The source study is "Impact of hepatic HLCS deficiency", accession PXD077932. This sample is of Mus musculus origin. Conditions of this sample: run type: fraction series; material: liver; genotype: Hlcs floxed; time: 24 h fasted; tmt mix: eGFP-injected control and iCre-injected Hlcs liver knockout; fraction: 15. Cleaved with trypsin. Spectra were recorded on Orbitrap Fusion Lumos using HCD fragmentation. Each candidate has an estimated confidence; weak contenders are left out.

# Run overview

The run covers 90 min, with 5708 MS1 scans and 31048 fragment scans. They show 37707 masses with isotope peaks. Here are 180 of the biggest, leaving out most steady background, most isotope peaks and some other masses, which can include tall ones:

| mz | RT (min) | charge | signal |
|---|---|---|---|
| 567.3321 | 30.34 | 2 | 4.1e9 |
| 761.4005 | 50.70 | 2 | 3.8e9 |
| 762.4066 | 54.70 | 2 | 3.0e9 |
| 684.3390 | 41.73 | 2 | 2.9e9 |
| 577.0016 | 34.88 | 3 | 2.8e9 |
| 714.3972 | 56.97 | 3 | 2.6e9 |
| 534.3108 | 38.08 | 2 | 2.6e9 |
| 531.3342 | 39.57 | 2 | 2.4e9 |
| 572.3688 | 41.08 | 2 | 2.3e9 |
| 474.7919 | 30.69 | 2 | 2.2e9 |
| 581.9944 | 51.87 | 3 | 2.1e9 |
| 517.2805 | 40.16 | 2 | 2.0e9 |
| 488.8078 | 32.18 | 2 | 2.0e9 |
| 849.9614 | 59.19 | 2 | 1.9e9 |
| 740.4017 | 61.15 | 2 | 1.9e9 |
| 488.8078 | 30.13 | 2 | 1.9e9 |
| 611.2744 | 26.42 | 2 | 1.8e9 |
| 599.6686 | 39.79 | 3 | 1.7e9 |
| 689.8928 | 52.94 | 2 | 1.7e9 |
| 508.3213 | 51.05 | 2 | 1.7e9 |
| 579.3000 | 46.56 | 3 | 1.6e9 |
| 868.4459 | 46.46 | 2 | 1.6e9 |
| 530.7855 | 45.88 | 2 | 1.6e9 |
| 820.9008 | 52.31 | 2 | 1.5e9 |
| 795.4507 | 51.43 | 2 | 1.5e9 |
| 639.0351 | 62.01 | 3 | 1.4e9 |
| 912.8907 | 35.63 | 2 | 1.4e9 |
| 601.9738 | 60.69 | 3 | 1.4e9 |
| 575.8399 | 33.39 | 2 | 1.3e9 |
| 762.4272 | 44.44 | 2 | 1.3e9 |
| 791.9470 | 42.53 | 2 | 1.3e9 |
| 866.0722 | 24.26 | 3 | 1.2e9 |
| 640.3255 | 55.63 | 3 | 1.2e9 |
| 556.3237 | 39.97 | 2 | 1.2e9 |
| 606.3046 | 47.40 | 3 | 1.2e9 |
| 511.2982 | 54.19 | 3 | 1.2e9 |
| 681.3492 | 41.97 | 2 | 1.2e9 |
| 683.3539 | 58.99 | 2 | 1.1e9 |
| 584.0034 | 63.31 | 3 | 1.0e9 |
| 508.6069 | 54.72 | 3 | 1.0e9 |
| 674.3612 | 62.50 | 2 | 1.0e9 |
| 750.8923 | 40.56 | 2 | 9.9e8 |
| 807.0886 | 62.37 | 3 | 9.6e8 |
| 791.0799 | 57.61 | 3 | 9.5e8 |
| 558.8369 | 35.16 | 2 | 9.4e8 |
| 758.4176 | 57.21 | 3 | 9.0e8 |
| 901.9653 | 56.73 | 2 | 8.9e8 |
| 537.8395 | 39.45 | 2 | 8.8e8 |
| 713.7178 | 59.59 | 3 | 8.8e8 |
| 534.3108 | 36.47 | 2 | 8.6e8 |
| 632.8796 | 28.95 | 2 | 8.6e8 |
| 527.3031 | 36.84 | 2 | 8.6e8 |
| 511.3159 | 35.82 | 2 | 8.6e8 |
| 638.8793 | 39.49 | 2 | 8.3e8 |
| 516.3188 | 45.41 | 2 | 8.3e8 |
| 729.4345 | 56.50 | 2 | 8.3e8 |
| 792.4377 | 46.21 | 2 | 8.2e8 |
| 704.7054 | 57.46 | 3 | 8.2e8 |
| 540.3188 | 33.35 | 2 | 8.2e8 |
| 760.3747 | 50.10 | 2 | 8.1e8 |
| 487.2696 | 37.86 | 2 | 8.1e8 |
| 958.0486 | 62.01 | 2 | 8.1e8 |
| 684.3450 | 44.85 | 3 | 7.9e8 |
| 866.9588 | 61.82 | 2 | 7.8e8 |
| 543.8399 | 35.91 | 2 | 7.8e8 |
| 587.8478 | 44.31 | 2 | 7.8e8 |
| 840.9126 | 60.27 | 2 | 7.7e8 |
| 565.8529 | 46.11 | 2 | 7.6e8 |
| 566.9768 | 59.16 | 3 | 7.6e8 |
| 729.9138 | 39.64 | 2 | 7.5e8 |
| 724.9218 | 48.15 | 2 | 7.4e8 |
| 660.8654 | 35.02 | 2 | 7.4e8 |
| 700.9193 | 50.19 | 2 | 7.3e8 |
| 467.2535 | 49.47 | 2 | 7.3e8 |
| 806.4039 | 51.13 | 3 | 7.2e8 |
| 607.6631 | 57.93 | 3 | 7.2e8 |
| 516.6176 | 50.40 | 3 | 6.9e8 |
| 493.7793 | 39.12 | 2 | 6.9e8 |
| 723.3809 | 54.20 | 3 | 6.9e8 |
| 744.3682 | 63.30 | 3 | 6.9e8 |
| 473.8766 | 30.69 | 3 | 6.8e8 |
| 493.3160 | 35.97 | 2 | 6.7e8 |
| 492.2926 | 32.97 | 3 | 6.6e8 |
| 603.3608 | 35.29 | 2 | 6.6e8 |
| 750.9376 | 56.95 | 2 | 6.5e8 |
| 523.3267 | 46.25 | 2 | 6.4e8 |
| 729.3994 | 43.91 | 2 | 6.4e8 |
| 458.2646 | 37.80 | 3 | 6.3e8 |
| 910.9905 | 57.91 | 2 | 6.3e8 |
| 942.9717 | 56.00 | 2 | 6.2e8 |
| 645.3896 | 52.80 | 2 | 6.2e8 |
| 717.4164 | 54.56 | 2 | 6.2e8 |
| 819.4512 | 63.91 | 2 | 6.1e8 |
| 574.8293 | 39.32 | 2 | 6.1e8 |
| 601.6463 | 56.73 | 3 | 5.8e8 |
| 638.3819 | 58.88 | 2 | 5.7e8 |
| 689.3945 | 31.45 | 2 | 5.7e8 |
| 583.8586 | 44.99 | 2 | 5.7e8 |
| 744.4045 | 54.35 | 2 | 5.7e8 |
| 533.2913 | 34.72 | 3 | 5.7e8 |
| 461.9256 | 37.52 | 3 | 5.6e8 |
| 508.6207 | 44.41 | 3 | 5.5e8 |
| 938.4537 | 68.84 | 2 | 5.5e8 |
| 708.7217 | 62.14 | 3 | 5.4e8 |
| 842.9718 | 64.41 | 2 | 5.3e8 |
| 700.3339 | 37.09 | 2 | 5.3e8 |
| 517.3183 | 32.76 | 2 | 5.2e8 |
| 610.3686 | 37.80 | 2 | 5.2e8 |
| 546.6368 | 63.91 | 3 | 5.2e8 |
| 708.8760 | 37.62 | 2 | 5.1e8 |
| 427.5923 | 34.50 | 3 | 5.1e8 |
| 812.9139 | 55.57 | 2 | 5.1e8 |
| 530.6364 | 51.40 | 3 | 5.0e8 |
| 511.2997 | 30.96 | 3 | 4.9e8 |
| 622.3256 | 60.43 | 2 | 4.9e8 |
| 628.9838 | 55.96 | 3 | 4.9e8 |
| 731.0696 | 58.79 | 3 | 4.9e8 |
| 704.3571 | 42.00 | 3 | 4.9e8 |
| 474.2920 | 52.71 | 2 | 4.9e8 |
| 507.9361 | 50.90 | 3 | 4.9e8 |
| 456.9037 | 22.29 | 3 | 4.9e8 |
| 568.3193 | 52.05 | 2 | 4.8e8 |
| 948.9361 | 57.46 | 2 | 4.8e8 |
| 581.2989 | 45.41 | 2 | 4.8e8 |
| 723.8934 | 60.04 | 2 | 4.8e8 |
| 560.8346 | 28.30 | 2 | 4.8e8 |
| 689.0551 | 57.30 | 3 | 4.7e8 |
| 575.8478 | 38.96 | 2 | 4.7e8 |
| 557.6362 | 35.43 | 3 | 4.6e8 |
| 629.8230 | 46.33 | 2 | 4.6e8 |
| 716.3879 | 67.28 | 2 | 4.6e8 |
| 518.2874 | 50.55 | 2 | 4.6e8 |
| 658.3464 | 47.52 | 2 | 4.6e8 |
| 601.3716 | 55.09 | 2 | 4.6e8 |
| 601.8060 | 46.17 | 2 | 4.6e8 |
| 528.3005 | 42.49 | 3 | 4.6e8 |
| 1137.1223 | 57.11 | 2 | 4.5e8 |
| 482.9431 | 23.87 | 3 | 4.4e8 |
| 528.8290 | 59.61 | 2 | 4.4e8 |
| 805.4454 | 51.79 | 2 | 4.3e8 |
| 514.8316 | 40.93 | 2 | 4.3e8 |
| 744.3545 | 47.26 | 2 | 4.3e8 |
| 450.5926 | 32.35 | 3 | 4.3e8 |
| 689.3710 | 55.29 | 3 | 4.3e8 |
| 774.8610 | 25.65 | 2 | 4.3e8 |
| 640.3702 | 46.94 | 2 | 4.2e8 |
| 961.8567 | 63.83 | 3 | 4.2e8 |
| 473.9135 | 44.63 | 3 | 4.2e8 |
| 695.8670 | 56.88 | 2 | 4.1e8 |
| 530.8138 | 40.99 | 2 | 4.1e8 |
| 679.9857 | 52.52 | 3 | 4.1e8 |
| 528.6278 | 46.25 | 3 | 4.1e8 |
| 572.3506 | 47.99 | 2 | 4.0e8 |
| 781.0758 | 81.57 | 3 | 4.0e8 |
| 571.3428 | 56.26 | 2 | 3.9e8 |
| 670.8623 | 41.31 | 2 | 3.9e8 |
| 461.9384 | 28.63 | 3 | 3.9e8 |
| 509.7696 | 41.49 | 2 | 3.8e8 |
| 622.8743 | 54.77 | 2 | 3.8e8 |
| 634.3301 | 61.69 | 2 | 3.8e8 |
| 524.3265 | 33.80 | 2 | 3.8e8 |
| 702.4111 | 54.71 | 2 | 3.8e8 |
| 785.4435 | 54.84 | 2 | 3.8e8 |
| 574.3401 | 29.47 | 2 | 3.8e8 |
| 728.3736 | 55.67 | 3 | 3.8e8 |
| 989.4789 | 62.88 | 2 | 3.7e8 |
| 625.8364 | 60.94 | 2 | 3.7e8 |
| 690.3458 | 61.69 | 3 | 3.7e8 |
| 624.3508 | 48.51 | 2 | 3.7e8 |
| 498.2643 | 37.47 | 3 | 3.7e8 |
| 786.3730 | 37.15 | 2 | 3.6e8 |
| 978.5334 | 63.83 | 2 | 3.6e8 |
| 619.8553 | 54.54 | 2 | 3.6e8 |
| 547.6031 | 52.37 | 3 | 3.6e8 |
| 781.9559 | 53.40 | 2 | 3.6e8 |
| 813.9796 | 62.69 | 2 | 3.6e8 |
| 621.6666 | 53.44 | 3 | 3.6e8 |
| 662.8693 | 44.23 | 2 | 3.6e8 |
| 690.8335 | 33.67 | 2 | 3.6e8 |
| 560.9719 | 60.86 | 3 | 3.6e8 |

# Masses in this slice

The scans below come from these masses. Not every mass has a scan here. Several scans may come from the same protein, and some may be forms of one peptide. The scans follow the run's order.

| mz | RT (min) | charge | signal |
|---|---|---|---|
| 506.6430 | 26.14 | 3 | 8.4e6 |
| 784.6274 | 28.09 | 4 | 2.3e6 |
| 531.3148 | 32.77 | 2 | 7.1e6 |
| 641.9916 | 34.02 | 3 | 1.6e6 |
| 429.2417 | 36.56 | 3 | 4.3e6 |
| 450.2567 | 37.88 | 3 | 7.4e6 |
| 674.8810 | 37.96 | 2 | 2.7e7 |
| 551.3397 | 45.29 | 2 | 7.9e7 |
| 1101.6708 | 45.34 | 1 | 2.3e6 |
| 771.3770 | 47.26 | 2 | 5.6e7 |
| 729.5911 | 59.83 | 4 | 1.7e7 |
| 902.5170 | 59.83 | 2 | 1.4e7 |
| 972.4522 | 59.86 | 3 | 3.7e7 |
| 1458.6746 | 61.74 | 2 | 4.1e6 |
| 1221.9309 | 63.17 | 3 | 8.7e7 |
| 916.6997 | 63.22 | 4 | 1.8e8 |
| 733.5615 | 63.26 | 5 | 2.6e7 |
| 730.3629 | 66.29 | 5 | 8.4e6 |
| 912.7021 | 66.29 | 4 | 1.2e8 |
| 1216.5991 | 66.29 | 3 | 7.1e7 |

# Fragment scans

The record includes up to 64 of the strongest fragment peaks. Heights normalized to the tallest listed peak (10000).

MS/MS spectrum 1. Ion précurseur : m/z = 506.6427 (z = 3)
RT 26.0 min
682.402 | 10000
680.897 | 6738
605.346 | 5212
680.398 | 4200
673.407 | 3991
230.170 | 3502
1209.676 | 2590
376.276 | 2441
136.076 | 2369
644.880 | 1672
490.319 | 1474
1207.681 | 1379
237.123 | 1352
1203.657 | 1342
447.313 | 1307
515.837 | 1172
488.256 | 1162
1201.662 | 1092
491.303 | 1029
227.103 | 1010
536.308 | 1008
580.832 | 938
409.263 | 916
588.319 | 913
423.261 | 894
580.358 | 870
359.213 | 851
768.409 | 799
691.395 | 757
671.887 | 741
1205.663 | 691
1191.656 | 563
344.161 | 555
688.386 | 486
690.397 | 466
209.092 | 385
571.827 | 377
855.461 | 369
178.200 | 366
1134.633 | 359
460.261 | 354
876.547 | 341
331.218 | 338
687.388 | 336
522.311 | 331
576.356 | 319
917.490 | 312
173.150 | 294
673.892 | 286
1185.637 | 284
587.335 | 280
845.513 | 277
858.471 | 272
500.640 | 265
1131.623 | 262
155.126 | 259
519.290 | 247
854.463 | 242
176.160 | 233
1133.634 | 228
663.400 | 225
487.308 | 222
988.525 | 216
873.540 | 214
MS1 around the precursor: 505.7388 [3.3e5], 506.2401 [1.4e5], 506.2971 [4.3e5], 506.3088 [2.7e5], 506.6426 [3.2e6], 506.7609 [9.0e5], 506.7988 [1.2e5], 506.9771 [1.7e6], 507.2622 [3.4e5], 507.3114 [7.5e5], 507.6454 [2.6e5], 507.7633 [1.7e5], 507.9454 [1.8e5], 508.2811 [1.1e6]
Labelled peaks: 230.170 [tag ion], 331.218 [a1], 359.213 [b1], 376.276 [y1], 423.261 [b3 2+], 447.313 [y2], 460.261 [a2], 488.256 [b2], 500.640 [parent-H2O 3+], 515.837 [y5 2+], 536.308 [b5 2+], 571.827 [b6 2+], 576.356 [y3], 580.358 [y6 2+], 673.407 [y4], 845.513 [b3]
Peptide call: [TMT6plex]-EEK[TMT6plex]PEAK[TMT6plex]
Chance of being right: 0.99

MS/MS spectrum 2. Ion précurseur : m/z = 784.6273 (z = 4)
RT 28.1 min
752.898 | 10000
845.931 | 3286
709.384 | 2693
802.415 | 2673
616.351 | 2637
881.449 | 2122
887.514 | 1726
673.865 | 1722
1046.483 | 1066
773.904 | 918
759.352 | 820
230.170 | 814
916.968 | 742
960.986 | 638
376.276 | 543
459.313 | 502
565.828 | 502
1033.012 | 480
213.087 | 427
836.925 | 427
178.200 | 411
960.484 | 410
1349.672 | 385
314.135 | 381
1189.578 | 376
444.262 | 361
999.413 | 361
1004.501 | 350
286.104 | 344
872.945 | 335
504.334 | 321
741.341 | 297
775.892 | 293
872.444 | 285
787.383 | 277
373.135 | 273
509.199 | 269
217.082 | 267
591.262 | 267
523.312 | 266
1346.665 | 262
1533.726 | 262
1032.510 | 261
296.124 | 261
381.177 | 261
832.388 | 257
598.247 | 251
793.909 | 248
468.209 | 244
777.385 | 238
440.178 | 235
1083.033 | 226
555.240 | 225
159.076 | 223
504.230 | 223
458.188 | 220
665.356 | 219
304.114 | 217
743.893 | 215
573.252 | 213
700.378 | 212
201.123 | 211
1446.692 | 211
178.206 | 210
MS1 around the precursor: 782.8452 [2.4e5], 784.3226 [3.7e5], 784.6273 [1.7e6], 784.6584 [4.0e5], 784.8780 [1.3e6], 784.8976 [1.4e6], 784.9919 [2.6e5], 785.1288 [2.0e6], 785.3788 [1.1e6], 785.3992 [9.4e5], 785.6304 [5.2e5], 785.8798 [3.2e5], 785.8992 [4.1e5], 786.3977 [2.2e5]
Labelled peaks: 159.076 [internal TG], 201.123 [b2], 213.087 [internal PD], 217.082 [internal SE], 230.170 [tag ion], 286.104 [internal SSE-H2O], 296.124 [internal ESP-H2O], 304.114 [internal SSE], 314.135 [internal ESP], 373.135 [internal GEAD], 376.276 [y1], 381.177 [internal PAPD], 444.262 [y6 2+], 458.188 [internal PDTGS], 504.230 [b5], 504.334 [y2], 565.828 [y8 2+], 573.252 [b6-H2O], 591.262 [b6], 616.351 [y9 2+], 665.356 [y10-NH3 2+], 673.865 [y10 2+], 700.378 [y11-H2O 2+], 709.384 [y11 2+], 741.341 [b8-H2O], 759.352 [b8], 773.904 [y12 2+], 793.909 [y13-NH3 2+], 802.415 [y13 2+], 836.925 [y14-H2O 2+], 845.931 [y14 2+], 872.444 [y15-H2O 2+], 872.945 [y15-NH3 2+], 881.449 [y15 2+], 887.514 [y6], 916.968 [y16 2+], 960.484 [y17 2+], 960.986 [y17 2+ 13C], 1032.510 [y19 2+], 1033.012 [y19 2+ 13C], 1083.033 [y20 2+]
Peptide call: LSSSESPAPDTGSSAASGEADTSRPGTQQK[TMT6plex]
Chance of being right: 0.99

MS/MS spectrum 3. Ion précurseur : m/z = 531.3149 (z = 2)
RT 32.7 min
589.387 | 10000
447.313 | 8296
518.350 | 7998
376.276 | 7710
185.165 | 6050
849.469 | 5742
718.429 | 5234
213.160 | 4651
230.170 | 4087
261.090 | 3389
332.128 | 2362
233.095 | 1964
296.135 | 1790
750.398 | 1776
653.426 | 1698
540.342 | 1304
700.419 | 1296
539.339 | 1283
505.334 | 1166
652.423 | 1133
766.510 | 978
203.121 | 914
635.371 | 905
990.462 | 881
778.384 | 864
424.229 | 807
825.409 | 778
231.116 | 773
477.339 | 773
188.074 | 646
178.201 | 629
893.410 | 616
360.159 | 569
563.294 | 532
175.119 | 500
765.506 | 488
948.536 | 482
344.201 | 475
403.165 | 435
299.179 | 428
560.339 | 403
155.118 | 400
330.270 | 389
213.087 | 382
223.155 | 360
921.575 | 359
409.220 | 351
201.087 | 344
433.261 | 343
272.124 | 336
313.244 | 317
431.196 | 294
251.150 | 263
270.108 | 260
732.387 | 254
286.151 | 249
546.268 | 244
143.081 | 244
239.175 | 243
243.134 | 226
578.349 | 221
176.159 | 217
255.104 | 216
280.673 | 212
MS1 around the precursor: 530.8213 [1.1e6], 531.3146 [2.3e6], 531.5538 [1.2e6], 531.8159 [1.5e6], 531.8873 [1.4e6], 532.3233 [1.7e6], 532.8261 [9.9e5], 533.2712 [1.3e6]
Labelled peaks: 143.081 [internal AA], 185.165 [a2], 201.087 [internal EA], 203.121 [internal VM-CO], 213.160 [b2], 230.170 [tag ion], 231.116 [internal VM], 233.095 [internal ME-CO], 261.090 [internal ME], 272.124 [internal EAA], 332.128 [internal MEA], 344.201 [b3], 360.159 [internal VME], 376.276 [y1], 403.165 [internal MEAA], 431.196 [internal VMEA], 447.313 [y2], 518.350 [y3], 589.387 [y4], 700.419 [y5-H2O], 718.429 [y5], 849.469 [y6], 948.536 [y7]
Peptide call: IVMEAAAK[TMT6plex]
Chance of being right: 0.99

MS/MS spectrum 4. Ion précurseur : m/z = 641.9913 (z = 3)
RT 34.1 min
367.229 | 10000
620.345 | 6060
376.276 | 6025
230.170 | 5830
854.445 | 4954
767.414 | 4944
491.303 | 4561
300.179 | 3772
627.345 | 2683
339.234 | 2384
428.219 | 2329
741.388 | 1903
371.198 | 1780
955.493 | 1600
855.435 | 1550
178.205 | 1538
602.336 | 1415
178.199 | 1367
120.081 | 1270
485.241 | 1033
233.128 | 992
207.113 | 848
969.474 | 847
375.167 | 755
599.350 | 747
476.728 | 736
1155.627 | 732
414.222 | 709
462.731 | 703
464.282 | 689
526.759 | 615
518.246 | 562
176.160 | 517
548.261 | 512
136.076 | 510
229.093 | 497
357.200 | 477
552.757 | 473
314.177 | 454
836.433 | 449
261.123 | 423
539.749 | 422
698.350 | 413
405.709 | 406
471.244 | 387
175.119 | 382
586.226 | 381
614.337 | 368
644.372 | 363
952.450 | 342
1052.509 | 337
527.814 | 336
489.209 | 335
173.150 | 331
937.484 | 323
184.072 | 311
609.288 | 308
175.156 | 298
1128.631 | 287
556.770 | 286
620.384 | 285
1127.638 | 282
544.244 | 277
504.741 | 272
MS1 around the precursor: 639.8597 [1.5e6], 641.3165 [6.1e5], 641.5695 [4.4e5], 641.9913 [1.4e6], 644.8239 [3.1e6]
Labelled peaks: 120.081 [F immonium], 136.076 [Y immonium], 229.093 [internal NN], 230.170 [tag ion], 233.128 [internal PY-CO], 261.123 [internal PY], 314.177 [b3 2+], 339.234 [a1], 367.229 [b1], 371.198 [b4 2+], 375.167 [internal PYN], 376.276 [y1], 428.219 [b5 2+], 464.282 [b2], 476.728 [b6-NH3 2+], 485.241 [b6 2+], 489.209 [internal PYNN], 491.303 [y2], 526.759 [b7-H2O 2+], 599.350 [a3], 602.336 [y3-H2O], 620.345 [y3], 627.345 [b3], 741.388 [b4], 767.414 [y4], 836.433 [y5-H2O], 854.445 [y5], 855.435 [b5], 937.484 [y6-H2O], 952.450 [b6-NH3], 955.493 [y6], 969.474 [b6], 1052.509 [b7-H2O]
Peptide call: [TMT6plex]-HPYNNNTSFEDK[TMT6plex]
Chance of being right: 0.99

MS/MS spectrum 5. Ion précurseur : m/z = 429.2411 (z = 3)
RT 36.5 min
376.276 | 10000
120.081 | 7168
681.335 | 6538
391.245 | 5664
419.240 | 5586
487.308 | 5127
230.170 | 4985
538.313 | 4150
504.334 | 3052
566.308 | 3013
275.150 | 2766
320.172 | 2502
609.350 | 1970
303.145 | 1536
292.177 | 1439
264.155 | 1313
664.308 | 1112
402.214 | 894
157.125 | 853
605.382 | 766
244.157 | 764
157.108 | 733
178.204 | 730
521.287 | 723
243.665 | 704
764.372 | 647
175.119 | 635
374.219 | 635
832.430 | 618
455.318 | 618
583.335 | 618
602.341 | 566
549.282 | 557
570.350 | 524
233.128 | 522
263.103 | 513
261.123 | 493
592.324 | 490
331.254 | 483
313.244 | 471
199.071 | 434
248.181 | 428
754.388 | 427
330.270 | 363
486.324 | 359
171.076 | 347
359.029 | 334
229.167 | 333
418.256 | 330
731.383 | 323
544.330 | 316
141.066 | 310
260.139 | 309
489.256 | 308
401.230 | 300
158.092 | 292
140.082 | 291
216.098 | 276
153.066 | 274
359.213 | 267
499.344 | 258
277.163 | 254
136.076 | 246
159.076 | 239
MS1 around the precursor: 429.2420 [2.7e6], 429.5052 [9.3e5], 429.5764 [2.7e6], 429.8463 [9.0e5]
Labelled peaks: 120.081 [F immonium], 136.076 [Y immonium], 230.170 [tag ion], 244.157 [y2-NH3 2+], 263.103 [internal FD], 292.177 [a2], 303.145 [b2-NH3], 320.172 [b2], 376.276 [y1], 391.245 [a3], 401.230 [b3-H2O], 402.214 [b3-NH3], 419.240 [b3], 486.324 [y2-H2O], 487.308 [y2-NH3], 504.334 [y2], 538.313 [a4], 549.282 [b4-NH3], 566.308 [b4], 605.382 [y3], 664.308 [b5-NH3], 681.335 [b5], 764.372 [b6-H2O]
Peptide call: RYVFDTQK[TMT6plex]
Chance of being right: 0.99

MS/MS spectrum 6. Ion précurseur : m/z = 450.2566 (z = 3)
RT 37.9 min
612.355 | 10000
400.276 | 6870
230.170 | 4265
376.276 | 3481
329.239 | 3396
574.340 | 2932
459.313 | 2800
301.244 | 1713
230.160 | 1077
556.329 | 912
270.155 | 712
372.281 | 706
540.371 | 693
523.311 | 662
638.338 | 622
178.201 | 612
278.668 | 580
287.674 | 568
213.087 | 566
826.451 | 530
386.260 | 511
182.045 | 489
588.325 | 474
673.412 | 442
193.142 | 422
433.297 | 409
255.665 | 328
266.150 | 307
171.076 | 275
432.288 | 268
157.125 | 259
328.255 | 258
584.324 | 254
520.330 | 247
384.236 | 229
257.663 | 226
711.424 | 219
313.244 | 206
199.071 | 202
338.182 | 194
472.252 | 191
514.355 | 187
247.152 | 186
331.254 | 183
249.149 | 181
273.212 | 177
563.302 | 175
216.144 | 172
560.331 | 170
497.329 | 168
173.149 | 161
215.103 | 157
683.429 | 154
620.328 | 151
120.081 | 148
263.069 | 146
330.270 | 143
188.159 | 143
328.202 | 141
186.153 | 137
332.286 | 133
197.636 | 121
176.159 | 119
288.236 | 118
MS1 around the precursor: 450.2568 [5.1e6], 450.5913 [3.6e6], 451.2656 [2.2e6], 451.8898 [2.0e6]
Labelled peaks: 213.087 [internal PD], 215.103 [internal DV], 230.170 [tag ion], 263.069 [internal DM[Oxidation]], 301.244 [a1], 329.239 [b1], 372.281 [a2], 376.276 [y1], 400.276 [b2], 459.313 [y2-CH4SO], 497.329 [b3], 523.311 [y2], 574.340 [y3-CH4SO], 612.355 [b4], 620.328 [y3-H2O], 638.338 [y3], 673.412 [y4-CH4SO], 683.429 [a5], 711.424 [b5], 826.451 [b6]
Peptide call: [TMT6plex]-VAPDVDM[Oxidation]K[TMT6plex]
Chance of being right: 0.99

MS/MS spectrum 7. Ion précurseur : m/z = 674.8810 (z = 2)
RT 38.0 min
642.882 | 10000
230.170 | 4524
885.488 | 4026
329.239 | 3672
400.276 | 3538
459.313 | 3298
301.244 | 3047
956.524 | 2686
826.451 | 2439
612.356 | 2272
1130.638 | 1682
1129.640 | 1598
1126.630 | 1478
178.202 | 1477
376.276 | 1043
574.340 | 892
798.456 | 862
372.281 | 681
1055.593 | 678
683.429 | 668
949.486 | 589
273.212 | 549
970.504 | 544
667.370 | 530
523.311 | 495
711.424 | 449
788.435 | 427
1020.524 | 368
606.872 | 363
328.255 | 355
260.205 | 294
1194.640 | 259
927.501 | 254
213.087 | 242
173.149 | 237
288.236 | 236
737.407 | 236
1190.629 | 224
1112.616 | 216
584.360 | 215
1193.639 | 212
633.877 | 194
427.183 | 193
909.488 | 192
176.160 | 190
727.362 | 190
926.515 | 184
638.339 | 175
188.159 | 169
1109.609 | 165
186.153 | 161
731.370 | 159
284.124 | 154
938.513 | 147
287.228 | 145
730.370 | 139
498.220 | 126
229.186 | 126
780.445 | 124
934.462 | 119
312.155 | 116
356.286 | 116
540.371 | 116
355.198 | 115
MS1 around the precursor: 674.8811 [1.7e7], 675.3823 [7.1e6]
Same neutral mass as scan 6, in a different charge state and at about the same time. Recurring here: that scan's b1, b2, b4, b5, b6, y1, y2 and y3.
Labelled peaks: 230.170 [tag ion], 284.124 [internal APD], 301.244 [a1], 312.155 [internal PDV], 329.239 [b1], 372.281 [a2], 376.276 [y1], 400.276 [b2], 427.183 [internal PDVD], 459.313 [y2-CH4SO], 523.311 [y2], 574.340 [y3-CH4SO], 584.360 [a4], 612.356 [b4], 638.339 [y3], 642.882 [parent-CH4SO 2+], 683.429 [a5], 711.424 [b5], 737.407 [y4], 788.435 [y5-CH4SO], 798.456 [a6], 826.451 [b6], 885.488 [y6-CH4SO], 909.488 [b7-CH4SO], 949.486 [y6], 956.524 [y7-CH4SO], 1020.524 [y7]
Peptide call: [TMT6plex]-VAPDVDM[Oxidation]K[TMT6plex]
Chance of being right: 0.99

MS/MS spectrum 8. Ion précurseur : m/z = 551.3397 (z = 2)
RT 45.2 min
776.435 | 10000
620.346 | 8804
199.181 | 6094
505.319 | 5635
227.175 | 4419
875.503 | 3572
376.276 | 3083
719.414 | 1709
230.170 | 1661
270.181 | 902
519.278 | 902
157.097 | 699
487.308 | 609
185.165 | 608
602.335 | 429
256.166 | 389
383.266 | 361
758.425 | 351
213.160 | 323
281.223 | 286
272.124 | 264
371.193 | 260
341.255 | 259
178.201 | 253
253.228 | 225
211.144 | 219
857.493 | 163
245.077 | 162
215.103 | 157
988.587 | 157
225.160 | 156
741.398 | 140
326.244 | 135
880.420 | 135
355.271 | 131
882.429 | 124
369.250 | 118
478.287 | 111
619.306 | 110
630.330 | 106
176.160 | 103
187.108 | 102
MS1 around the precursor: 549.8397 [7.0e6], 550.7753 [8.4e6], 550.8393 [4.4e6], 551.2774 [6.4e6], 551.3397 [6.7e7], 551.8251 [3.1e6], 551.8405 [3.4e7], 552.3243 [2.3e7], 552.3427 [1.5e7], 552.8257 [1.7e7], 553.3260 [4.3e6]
Labelled peaks: 157.097 [internal VG], 185.165 [internal LV-CO], 187.108 [internal VD-CO], 199.181 [a2], 213.160 [internal LV], 215.103 [internal VD], 227.175 [b2], 230.170 [tag ion], 245.077 [internal DE], 256.166 [internal VGV], 270.181 [internal LVG], 272.124 [internal GVD], 326.244 [b3], 355.271 [a4], 369.250 [internal LVGV], 371.193 [internal VGVD], 376.276 [y1], 383.266 [b4], 487.308 [y2-H2O], 505.319 [y2], 602.335 [y3-H2O], 620.346 [y3], 719.414 [y4], 758.425 [y5-H2O], 776.435 [y5], 857.493 [y6-H2O], 875.503 [y6], 988.587 [y7]
Peptide call: LLVGVDEK[TMT6plex]
Chance of being right: 0.99

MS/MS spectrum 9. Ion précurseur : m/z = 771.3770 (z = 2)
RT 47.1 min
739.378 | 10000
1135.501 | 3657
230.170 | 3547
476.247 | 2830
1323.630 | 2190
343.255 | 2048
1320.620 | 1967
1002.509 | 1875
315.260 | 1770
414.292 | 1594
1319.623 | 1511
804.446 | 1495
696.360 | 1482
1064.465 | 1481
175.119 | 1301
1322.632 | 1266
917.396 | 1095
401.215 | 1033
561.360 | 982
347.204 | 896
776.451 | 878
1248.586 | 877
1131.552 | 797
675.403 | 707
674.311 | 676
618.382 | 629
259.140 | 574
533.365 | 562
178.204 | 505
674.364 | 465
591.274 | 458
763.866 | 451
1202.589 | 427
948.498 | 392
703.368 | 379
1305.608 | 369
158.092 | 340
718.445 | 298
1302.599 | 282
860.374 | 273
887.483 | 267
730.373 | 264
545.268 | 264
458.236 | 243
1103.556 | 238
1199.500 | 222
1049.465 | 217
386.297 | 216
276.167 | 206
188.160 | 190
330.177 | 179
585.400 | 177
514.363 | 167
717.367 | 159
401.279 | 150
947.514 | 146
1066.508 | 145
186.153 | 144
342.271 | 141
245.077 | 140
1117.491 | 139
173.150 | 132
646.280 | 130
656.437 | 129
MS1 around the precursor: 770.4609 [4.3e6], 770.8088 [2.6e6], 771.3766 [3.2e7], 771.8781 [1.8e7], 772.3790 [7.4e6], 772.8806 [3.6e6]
Labelled peaks: 158.092 [y1-NH3], 175.119 [y1], 230.170 [tag ion], 259.140 [y2-NH3], 276.167 [y2], 315.260 [a1], 330.177 [y3-NH3], 343.255 [b1], 347.204 [y3], 386.297 [a2], 414.292 [b2], 458.236 [y4-H2O], 476.247 [y4], 533.365 [a3], 561.360 [b3], 591.274 [y5], 618.382 [b4], 674.311 [y6-CH4SO], 675.403 [b5], 739.378 [parent-CH4SO 2+], 776.451 [a6], 804.446 [b6], 860.374 [y8-CH4SO], 887.483 [b7-CH4SO], 917.396 [y9-CH4SO], 1002.509 [b8-CH4SO], 1064.465 [y10-CH4SO], 1066.508 [b8], 1131.552 [b9-CH4SO], 1135.501 [y11-CH4SO], 1199.500 [y11], 1202.589 [b10-CH4SO], 1248.586 [b10-H2O]
Peptide call: [TMT6plex]-IAFGGEM[Oxidation]DEATR
Chance of being right: 0.99

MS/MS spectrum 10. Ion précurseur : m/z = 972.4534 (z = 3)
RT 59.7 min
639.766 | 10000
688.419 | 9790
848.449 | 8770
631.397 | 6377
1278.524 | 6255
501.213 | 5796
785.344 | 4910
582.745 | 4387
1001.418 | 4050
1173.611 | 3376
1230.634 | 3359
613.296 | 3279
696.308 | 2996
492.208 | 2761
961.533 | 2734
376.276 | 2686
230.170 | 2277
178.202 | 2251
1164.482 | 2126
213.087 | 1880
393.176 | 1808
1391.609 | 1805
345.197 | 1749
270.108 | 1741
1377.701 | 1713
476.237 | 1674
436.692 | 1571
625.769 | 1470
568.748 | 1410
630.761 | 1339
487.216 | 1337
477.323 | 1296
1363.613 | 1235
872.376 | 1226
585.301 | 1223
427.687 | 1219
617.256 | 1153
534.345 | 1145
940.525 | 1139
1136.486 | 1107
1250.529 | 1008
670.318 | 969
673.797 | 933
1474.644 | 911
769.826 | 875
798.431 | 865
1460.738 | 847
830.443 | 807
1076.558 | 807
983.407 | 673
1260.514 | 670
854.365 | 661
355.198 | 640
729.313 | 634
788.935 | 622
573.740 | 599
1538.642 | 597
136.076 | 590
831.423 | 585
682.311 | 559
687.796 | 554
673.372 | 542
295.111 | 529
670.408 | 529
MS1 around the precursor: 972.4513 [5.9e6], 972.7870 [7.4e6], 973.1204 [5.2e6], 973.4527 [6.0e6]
Labelled peaks: 136.076 [Y immonium], 213.087 [internal PD], 230.170 [tag ion], 270.108 [internal GPD], 295.111 [internal M[Oxidation]F], 345.197 [b1], 376.276 [y1], 393.176 [b5 2+], 427.687 [b6-H2O 2+], 436.692 [b6 2+], 476.237 [b2], 477.323 [y2], 492.208 [b7-H2O 2+], 501.213 [b7 2+], 534.345 [y3], 573.740 [b8-H2O 2+], 582.745 [b8 2+], 585.301 [a3], 613.296 [b3], 630.761 [b9-H2O 2+], 631.397 [y4], 639.766 [b9 2+], 670.318 [b4], 670.408 [y5-H2O], 687.796 [b10-NH3 2+], 688.419 [y5], 696.308 [b10 2+], 769.826 [b11 2+], 785.344 [b5], 830.443 [y6-H2O], 831.423 [y6-NH3], 848.449 [y6], 854.365 [b6-H2O], 872.376 [b6], 961.533 [y7], 983.407 [b7-H2O], 1001.418 [b7], 1076.558 [y8], 1136.486 [a8], 1164.482 [b8], 1173.611 [y9], 1230.634 [y10], 1250.529 [a9], 1260.514 [b9-H2O], 1278.524 [b9], 1363.613 [a10], 1377.701 [y11], 1391.609 [b10], 1460.738 [y12-CH4SO], 1474.644 [b11-CH4SO], 1538.642 [b11]
Peptide call: [TMT6plex]-DMHGDSEYNIM[Oxidation]FGPDIC[Carbamidomethyl]GPGTK[TMT6plex]
Chance of being right: 0.99

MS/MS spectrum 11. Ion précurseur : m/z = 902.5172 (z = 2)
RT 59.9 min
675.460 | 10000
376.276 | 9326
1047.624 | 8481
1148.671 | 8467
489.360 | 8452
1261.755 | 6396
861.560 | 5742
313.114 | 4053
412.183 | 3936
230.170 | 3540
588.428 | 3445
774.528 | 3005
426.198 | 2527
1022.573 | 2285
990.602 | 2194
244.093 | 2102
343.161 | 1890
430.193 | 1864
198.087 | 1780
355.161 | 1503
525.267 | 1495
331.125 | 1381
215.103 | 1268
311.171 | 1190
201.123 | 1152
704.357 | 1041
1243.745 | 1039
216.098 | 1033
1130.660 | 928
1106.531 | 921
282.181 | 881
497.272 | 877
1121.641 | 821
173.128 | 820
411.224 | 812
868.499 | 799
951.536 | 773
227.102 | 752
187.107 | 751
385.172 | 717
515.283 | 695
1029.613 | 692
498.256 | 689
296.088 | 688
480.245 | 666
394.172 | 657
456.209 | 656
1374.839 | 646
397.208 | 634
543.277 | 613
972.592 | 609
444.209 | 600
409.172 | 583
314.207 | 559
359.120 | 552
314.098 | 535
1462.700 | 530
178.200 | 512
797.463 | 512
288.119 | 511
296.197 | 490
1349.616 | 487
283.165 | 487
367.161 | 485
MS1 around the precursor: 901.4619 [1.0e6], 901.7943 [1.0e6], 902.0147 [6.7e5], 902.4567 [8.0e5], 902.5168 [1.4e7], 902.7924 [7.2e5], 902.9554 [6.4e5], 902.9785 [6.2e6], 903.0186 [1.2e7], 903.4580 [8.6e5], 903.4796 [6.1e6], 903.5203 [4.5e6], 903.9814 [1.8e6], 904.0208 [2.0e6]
Labelled peaks: 173.128 [internal SI-CO], 187.107 [a2], 198.087 [internal QS-H2O], 201.123 [internal SI], 215.103 [b2], 216.098 [internal QS], 230.170 [tag ion], 244.093 [internal DQ], 288.119 [internal TGE], 296.197 [internal SIL-H2O], 313.114 [internal DQS-H2O], 314.207 [internal SIL], 331.125 [internal DQS], 343.161 [b3], 376.276 [y1], 412.183 [b4-H2O], 430.193 [b4], 444.209 [internal DQSI], 489.360 [y2], 515.283 [a5], 525.267 [b5-H2O], 543.277 [b5], 588.428 [y3], 675.460 [y4], 774.528 [y5], 861.560 [y6], 972.592 [y7-H2O], 990.602 [y7], 1029.613 [y8-H2O], 1047.624 [y8], 1130.660 [y9-H2O], 1148.671 [y9], 1243.745 [y10-H2O], 1261.755 [y10], 1374.839 [y11]
Peptide call: VDQSILTGESVSVIK[TMT6plex]
Chance of being right: 0.99

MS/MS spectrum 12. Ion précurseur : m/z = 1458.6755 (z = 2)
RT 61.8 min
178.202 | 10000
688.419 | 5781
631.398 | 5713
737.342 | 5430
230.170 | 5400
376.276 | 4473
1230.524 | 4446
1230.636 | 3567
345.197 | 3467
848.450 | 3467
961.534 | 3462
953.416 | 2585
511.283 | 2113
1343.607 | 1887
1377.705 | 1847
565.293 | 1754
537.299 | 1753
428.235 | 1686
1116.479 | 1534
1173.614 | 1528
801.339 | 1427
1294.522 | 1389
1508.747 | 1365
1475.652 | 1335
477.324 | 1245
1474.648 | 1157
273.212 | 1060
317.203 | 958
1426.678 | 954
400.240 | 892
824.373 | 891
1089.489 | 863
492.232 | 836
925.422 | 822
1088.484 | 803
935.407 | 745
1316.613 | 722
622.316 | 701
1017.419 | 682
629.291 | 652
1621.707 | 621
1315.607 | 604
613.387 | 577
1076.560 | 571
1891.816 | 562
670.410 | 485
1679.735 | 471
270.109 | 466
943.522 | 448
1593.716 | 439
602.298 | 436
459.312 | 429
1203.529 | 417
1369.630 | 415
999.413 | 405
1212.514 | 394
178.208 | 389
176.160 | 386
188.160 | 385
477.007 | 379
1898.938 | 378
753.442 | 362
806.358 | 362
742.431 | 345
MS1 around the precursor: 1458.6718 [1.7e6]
Labelled peaks: 230.170 [tag ion], 270.109 [internal GPD], 317.203 [a1], 345.197 [b1], 376.276 [y1], 428.235 [b2-CH4SO], 459.312 [y2-H2O], 477.324 [y2], 492.232 [b2], 565.293 [b3-CH4SO], 613.387 [y4-H2O], 622.316 [b4-CH4SO], 629.291 [b3], 631.398 [y4], 670.410 [y5-H2O], 688.419 [y5], 737.342 [b5-CH4SO], 801.339 [b5], 824.373 [b6-CH4SO], 848.450 [y6], 943.522 [y7-H2O], 953.416 [b7-CH4SO], 961.534 [y7], 999.413 [b7-H2O], 1017.419 [b7], 1076.560 [y8], 1116.479 [b8-CH4SO], 1173.614 [y9], 1230.524 [b9-CH4SO], 1230.636 [y10], 1294.522 [b9], 1343.607 [b10-CH4SO], 1377.705 [y11], 1474.648 [b11-CH4SO], 1475.652 [b11-CH4SO 13C], 1508.747 [y12], 1621.707 [b12-CH4SO], 1898.938 [y15]
Peptide call: [TMT6plex]-DM[Oxidation]HGDSEYNIMFGPDIC[Carbamidomethyl]GPGTK[TMT6plex] isolated at M+1
Chance of being right: 0.99

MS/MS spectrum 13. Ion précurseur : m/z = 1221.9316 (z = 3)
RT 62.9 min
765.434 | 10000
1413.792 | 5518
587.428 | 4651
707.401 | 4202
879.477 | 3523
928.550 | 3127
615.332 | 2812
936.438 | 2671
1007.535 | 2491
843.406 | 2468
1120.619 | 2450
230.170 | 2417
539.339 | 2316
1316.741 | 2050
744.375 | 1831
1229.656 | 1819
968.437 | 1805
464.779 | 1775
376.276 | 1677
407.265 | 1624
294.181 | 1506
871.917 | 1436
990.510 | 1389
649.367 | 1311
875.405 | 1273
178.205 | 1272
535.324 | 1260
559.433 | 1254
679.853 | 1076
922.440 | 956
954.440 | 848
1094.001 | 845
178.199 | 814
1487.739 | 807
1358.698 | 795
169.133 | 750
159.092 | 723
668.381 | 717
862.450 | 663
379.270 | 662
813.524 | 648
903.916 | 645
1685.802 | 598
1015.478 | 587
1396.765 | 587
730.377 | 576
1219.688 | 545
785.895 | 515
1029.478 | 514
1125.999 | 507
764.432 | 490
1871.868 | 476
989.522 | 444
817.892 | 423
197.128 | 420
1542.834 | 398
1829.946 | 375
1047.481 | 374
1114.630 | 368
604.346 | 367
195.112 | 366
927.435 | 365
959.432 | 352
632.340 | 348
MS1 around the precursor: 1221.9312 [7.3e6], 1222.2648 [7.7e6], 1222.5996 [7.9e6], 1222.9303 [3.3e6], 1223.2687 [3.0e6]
Labelled peaks: 159.092 [W immonium], 169.133 [internal PV-CO], 195.112 [internal PP], 197.128 [internal PV], 230.170 [tag ion], 294.181 [internal PPV], 376.276 [y1], 407.265 [b3 2+], 464.779 [b4 2+], 535.324 [internal PPVIQ], 539.339 [y2], 559.433 [a1], 587.428 [b1], 615.332 [b6 2+], 649.367 [internal PPVIQN], 668.381 [y3], 679.853 [b7 2+], 707.401 [y10 2+], 744.375 [b8 2+], 765.434 [y4], 813.524 [b3], 817.892 [b9 2+], 862.450 [y5-NH3], 875.405 [b10 2+], 879.477 [y5], 903.916 [b11 2+], 928.550 [b4], 959.432 [b12-H2O 2+], 968.437 [b12 2+], 989.522 [y6-H2O], 990.510 [y6-NH3], 1007.535 [y6], 1114.630 [b5], 1120.619 [y7], 1125.999 [b14 2+], 1219.688 [y8], 1229.656 [b6], 1316.741 [y9], 1358.698 [b7], 1396.765 [y10-NH3], 1413.792 [y10], 1487.739 [b8], 1542.834 [y11], 1685.802 [b10-CH4SO], 1871.868 [b12-CH4SO]
Peptide call: [TMT6plex]-K[TMT6plex]PEDWDEEM[Oxidation]DGEWEPPVIQNPEYK[TMT6plex]
Chance of being right: 0.99

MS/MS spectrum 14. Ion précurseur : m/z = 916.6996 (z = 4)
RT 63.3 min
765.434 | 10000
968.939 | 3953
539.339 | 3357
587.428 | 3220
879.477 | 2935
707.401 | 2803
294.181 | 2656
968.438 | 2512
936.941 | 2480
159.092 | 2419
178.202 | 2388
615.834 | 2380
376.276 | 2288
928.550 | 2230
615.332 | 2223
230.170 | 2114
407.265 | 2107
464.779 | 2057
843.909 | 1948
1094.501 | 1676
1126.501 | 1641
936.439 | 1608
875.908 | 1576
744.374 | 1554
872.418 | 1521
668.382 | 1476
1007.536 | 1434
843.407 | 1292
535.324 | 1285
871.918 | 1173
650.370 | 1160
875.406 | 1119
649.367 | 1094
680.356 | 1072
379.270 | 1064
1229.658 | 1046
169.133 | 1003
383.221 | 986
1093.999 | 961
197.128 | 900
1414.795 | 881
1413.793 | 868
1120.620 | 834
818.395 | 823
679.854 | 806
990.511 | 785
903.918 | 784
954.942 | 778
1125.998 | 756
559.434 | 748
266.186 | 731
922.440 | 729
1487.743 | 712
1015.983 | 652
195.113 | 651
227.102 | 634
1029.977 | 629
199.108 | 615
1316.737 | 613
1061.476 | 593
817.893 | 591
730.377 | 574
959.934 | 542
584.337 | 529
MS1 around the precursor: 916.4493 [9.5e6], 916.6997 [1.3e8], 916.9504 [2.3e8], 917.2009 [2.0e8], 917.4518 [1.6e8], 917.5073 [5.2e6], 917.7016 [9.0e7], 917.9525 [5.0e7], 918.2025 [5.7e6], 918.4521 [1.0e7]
Same neutral mass as scan 13, in a different charge state and at about the same time. Recurring here: scan 13's y3, y4, y5, y6, y7, y9, y10 and y10 2+.
Labelled peaks: 159.092 [W immonium], 169.133 [internal PV-CO], 195.113 [internal PP], 197.128 [internal PV], 199.108 [internal PE-CO], 227.102 [internal PE], 230.170 [tag ion], 294.181 [internal PPV], 376.276 [y1], 383.221 [y4 2+], 407.265 [b3 2+], 464.779 [b4 2+], 535.324 [internal PPVIQ], 539.339 [y2], 559.434 [a1], 587.428 [b1], 615.332 [b6 2+], 615.834 [b6 2+ 13C], 649.367 [internal PPVIQN], 650.370 [y3-H2O], 668.382 [y3], 679.854 [b7 2+], 680.356 [b7 2+ 13C], 707.401 [y10 2+], 744.374 [b8 2+], 765.434 [y4], 817.893 [b9 2+], 818.395 [b9 2+ 13C], 875.406 [b10 2+], 875.908 [b10 2+ 13C], 879.477 [y5], 903.918 [b11 2+], 928.550 [b4], 959.934 [b12-NH3 2+], 968.438 [b12 2+], 968.939 [b12 2+ 13C], 990.511 [y6-NH3], 1007.536 [y6], 1061.476 [b13 2+], 1120.620 [y7], 1125.998 [b14 2+], 1126.501 [b14 2+ 13C], 1229.658 [b6], 1316.737 [y9], 1413.793 [y10], 1414.795 [y10 13C], 1487.743 [b8]
Peptide call: [TMT6plex]-K[TMT6plex]PEDWDEEM[Oxidation]DGEWEPPVIQNPEYK[TMT6plex]
Chance of being right: 0.99

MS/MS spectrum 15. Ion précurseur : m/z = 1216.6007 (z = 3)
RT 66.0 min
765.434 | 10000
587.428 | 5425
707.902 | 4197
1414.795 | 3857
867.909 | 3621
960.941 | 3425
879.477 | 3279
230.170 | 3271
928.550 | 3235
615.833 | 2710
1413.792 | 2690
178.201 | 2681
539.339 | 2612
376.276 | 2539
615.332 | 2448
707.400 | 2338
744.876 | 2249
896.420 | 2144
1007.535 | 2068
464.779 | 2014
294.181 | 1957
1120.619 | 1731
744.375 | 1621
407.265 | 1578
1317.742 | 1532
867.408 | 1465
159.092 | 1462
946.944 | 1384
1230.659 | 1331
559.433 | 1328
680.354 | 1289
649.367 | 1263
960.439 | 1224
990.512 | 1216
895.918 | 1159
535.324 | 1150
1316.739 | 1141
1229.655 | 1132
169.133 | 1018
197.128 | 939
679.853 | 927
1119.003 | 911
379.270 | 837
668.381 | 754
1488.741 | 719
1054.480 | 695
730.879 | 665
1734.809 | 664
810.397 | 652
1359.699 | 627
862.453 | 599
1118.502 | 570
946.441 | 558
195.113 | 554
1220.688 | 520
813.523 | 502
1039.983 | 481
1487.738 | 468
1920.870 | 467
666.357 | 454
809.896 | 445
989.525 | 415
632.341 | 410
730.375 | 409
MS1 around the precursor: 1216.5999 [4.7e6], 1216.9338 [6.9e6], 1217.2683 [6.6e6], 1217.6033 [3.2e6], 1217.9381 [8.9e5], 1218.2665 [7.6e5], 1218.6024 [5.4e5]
Compared with scan 14, this peptide measures about 15.99 Da lighter. Shared peaks include that scan's y3, y4, y5, y6, y7, y9, y10 and y10 2+. Shifted by that mass, divided by the ion's charge: scan 14's b9 2+ to 809.896, b10 2+ to 867.408, b11 2+ to 895.918, b12 2+ to 960.439.
Labelled peaks: 159.092 [W immonium], 169.133 [internal PV-CO], 195.113 [internal PP], 197.128 [internal PV], 230.170 [tag ion], 294.181 [internal PPV], 376.276 [y1], 407.265 [b3 2+], 464.779 [b4 2+], 535.324 [internal PPVIQ], 539.339 [y2], 559.433 [a1], 587.428 [b1], 615.332 [b6 2+], 615.833 [b6 2+ 13C], 649.367 [internal PPVIQN], 668.381 [y3], 679.853 [b7 2+], 680.354 [b7 2+ 13C], 707.400 [y10 2+], 744.375 [b8 2+], 744.876 [b8 2+ 13C], 765.434 [y4], 809.896 [b9 2+], 810.397 [b9 2+ 13C], 813.523 [b3], 862.453 [y5-NH3], 867.408 [b10 2+], 879.477 [y5], 895.918 [b11 2+], 896.420 [b11 2+ 13C], 928.550 [b4], 960.439 [b12 2+], 989.525 [y6-H2O], 990.512 [y6-NH3], 1007.535 [y6], 1120.619 [y7], 1229.655 [b6], 1230.659 [b6 13C], 1316.739 [y9], 1317.742 [y9 13C], 1413.792 [y10], 1414.795 [y10 13C], 1487.738 [b8], 1488.741 [b8 13C]
Peptide call: [TMT6plex]-K[TMT6plex]PEDWDEEMDGEWEPPVIQNPEYK[TMT6plex]
Chance of being right: 0.99

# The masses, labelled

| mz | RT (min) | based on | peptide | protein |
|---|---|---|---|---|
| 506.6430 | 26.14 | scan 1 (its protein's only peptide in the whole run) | [TMT6plex]-EEK[TMT6plex]PEAK[TMT6plex] | Hdac1 (rests on one peptide) |
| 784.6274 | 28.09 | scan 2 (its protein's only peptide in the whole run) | LSSSESPAPDTGSSAASGEADTSRPGTQQK[TMT6plex] | Kif21a (rests on one peptide) |
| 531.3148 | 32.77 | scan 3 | IVMEAAAK[TMT6plex] | Aldh3a2 |
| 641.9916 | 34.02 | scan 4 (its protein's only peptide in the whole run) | [TMT6plex]-HPYNNNTSFEDK[TMT6plex] | Zzef1 (rests on one peptide) |
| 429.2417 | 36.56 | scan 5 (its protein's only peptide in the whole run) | RYVFDTQK[TMT6plex] | Eefsec (rests on one peptide) |
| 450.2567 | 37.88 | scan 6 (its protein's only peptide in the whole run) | [TMT6plex]-VAPDVDM[Oxidation]K[TMT6plex] | Acy1 (rests on one peptide) |
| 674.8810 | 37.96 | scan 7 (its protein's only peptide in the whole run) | [TMT6plex]-VAPDVDM[Oxidation]K[TMT6plex] | Acy1 (rests on one peptide) |
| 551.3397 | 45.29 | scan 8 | LLVGVDEK[TMT6plex] | Acly |
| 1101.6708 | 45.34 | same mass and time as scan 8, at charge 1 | LLVGVDEK[TMT6plex] | Acly |
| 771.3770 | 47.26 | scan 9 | [TMT6plex]-IAFGGEM[Oxidation]DEATR | Aldh3a2 |
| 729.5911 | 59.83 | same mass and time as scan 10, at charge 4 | [TMT6plex]-DMHGDSEYNIM[Oxidation]FGPDIC[Carbamidomethyl]GPGTK[TMT6plex] | Calr |
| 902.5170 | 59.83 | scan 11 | VDQSILTGESVSVIK[TMT6plex] | Atp2a2 (or a close relative) |
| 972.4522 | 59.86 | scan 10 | [TMT6plex]-DMHGDSEYNIM[Oxidation]FGPDIC[Carbamidomethyl]GPGTK[TMT6plex] | Calr |
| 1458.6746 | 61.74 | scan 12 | [TMT6plex]-DM[Oxidation]HGDSEYNIMFGPDIC[Carbamidomethyl]GPGTK[TMT6plex] isolated at M+1 | Calr |
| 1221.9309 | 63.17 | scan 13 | [TMT6plex]-K[TMT6plex]PEDWDEEM[Oxidation]DGEWEPPVIQNPEYK[TMT6plex] | Calr |
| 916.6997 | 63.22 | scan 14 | [TMT6plex]-K[TMT6plex]PEDWDEEM[Oxidation]DGEWEPPVIQNPEYK[TMT6plex] | Calr |
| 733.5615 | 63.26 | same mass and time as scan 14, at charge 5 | [TMT6plex]-K[TMT6plex]PEDWDEEM[Oxidation]DGEWEPPVIQNPEYK[TMT6plex] | Calr |
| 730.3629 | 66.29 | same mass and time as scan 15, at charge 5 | [TMT6plex]-K[TMT6plex]PEDWDEEMDGEWEPPVIQNPEYK[TMT6plex] | Calr |
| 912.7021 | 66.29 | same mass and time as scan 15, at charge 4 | [TMT6plex]-K[TMT6plex]PEDWDEEMDGEWEPPVIQNPEYK[TMT6plex] | Calr |
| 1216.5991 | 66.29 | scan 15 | [TMT6plex]-K[TMT6plex]PEDWDEEMDGEWEPPVIQNPEYK[TMT6plex] | Calr |

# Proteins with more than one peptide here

- Scans 3 and 9: 2 peptides of Aldehyde dehydrogenase family 3 member A2 (Aldh3a2, P47740). These scans cover residues 192-199 and 300-311 of its 484 residues.
- Scans 10, 12, 13, 14 and 15: 2 peptides of Calreticulin (Calr, P14211). These scans cover residues 121-142 and 249-272 of its 416 residues.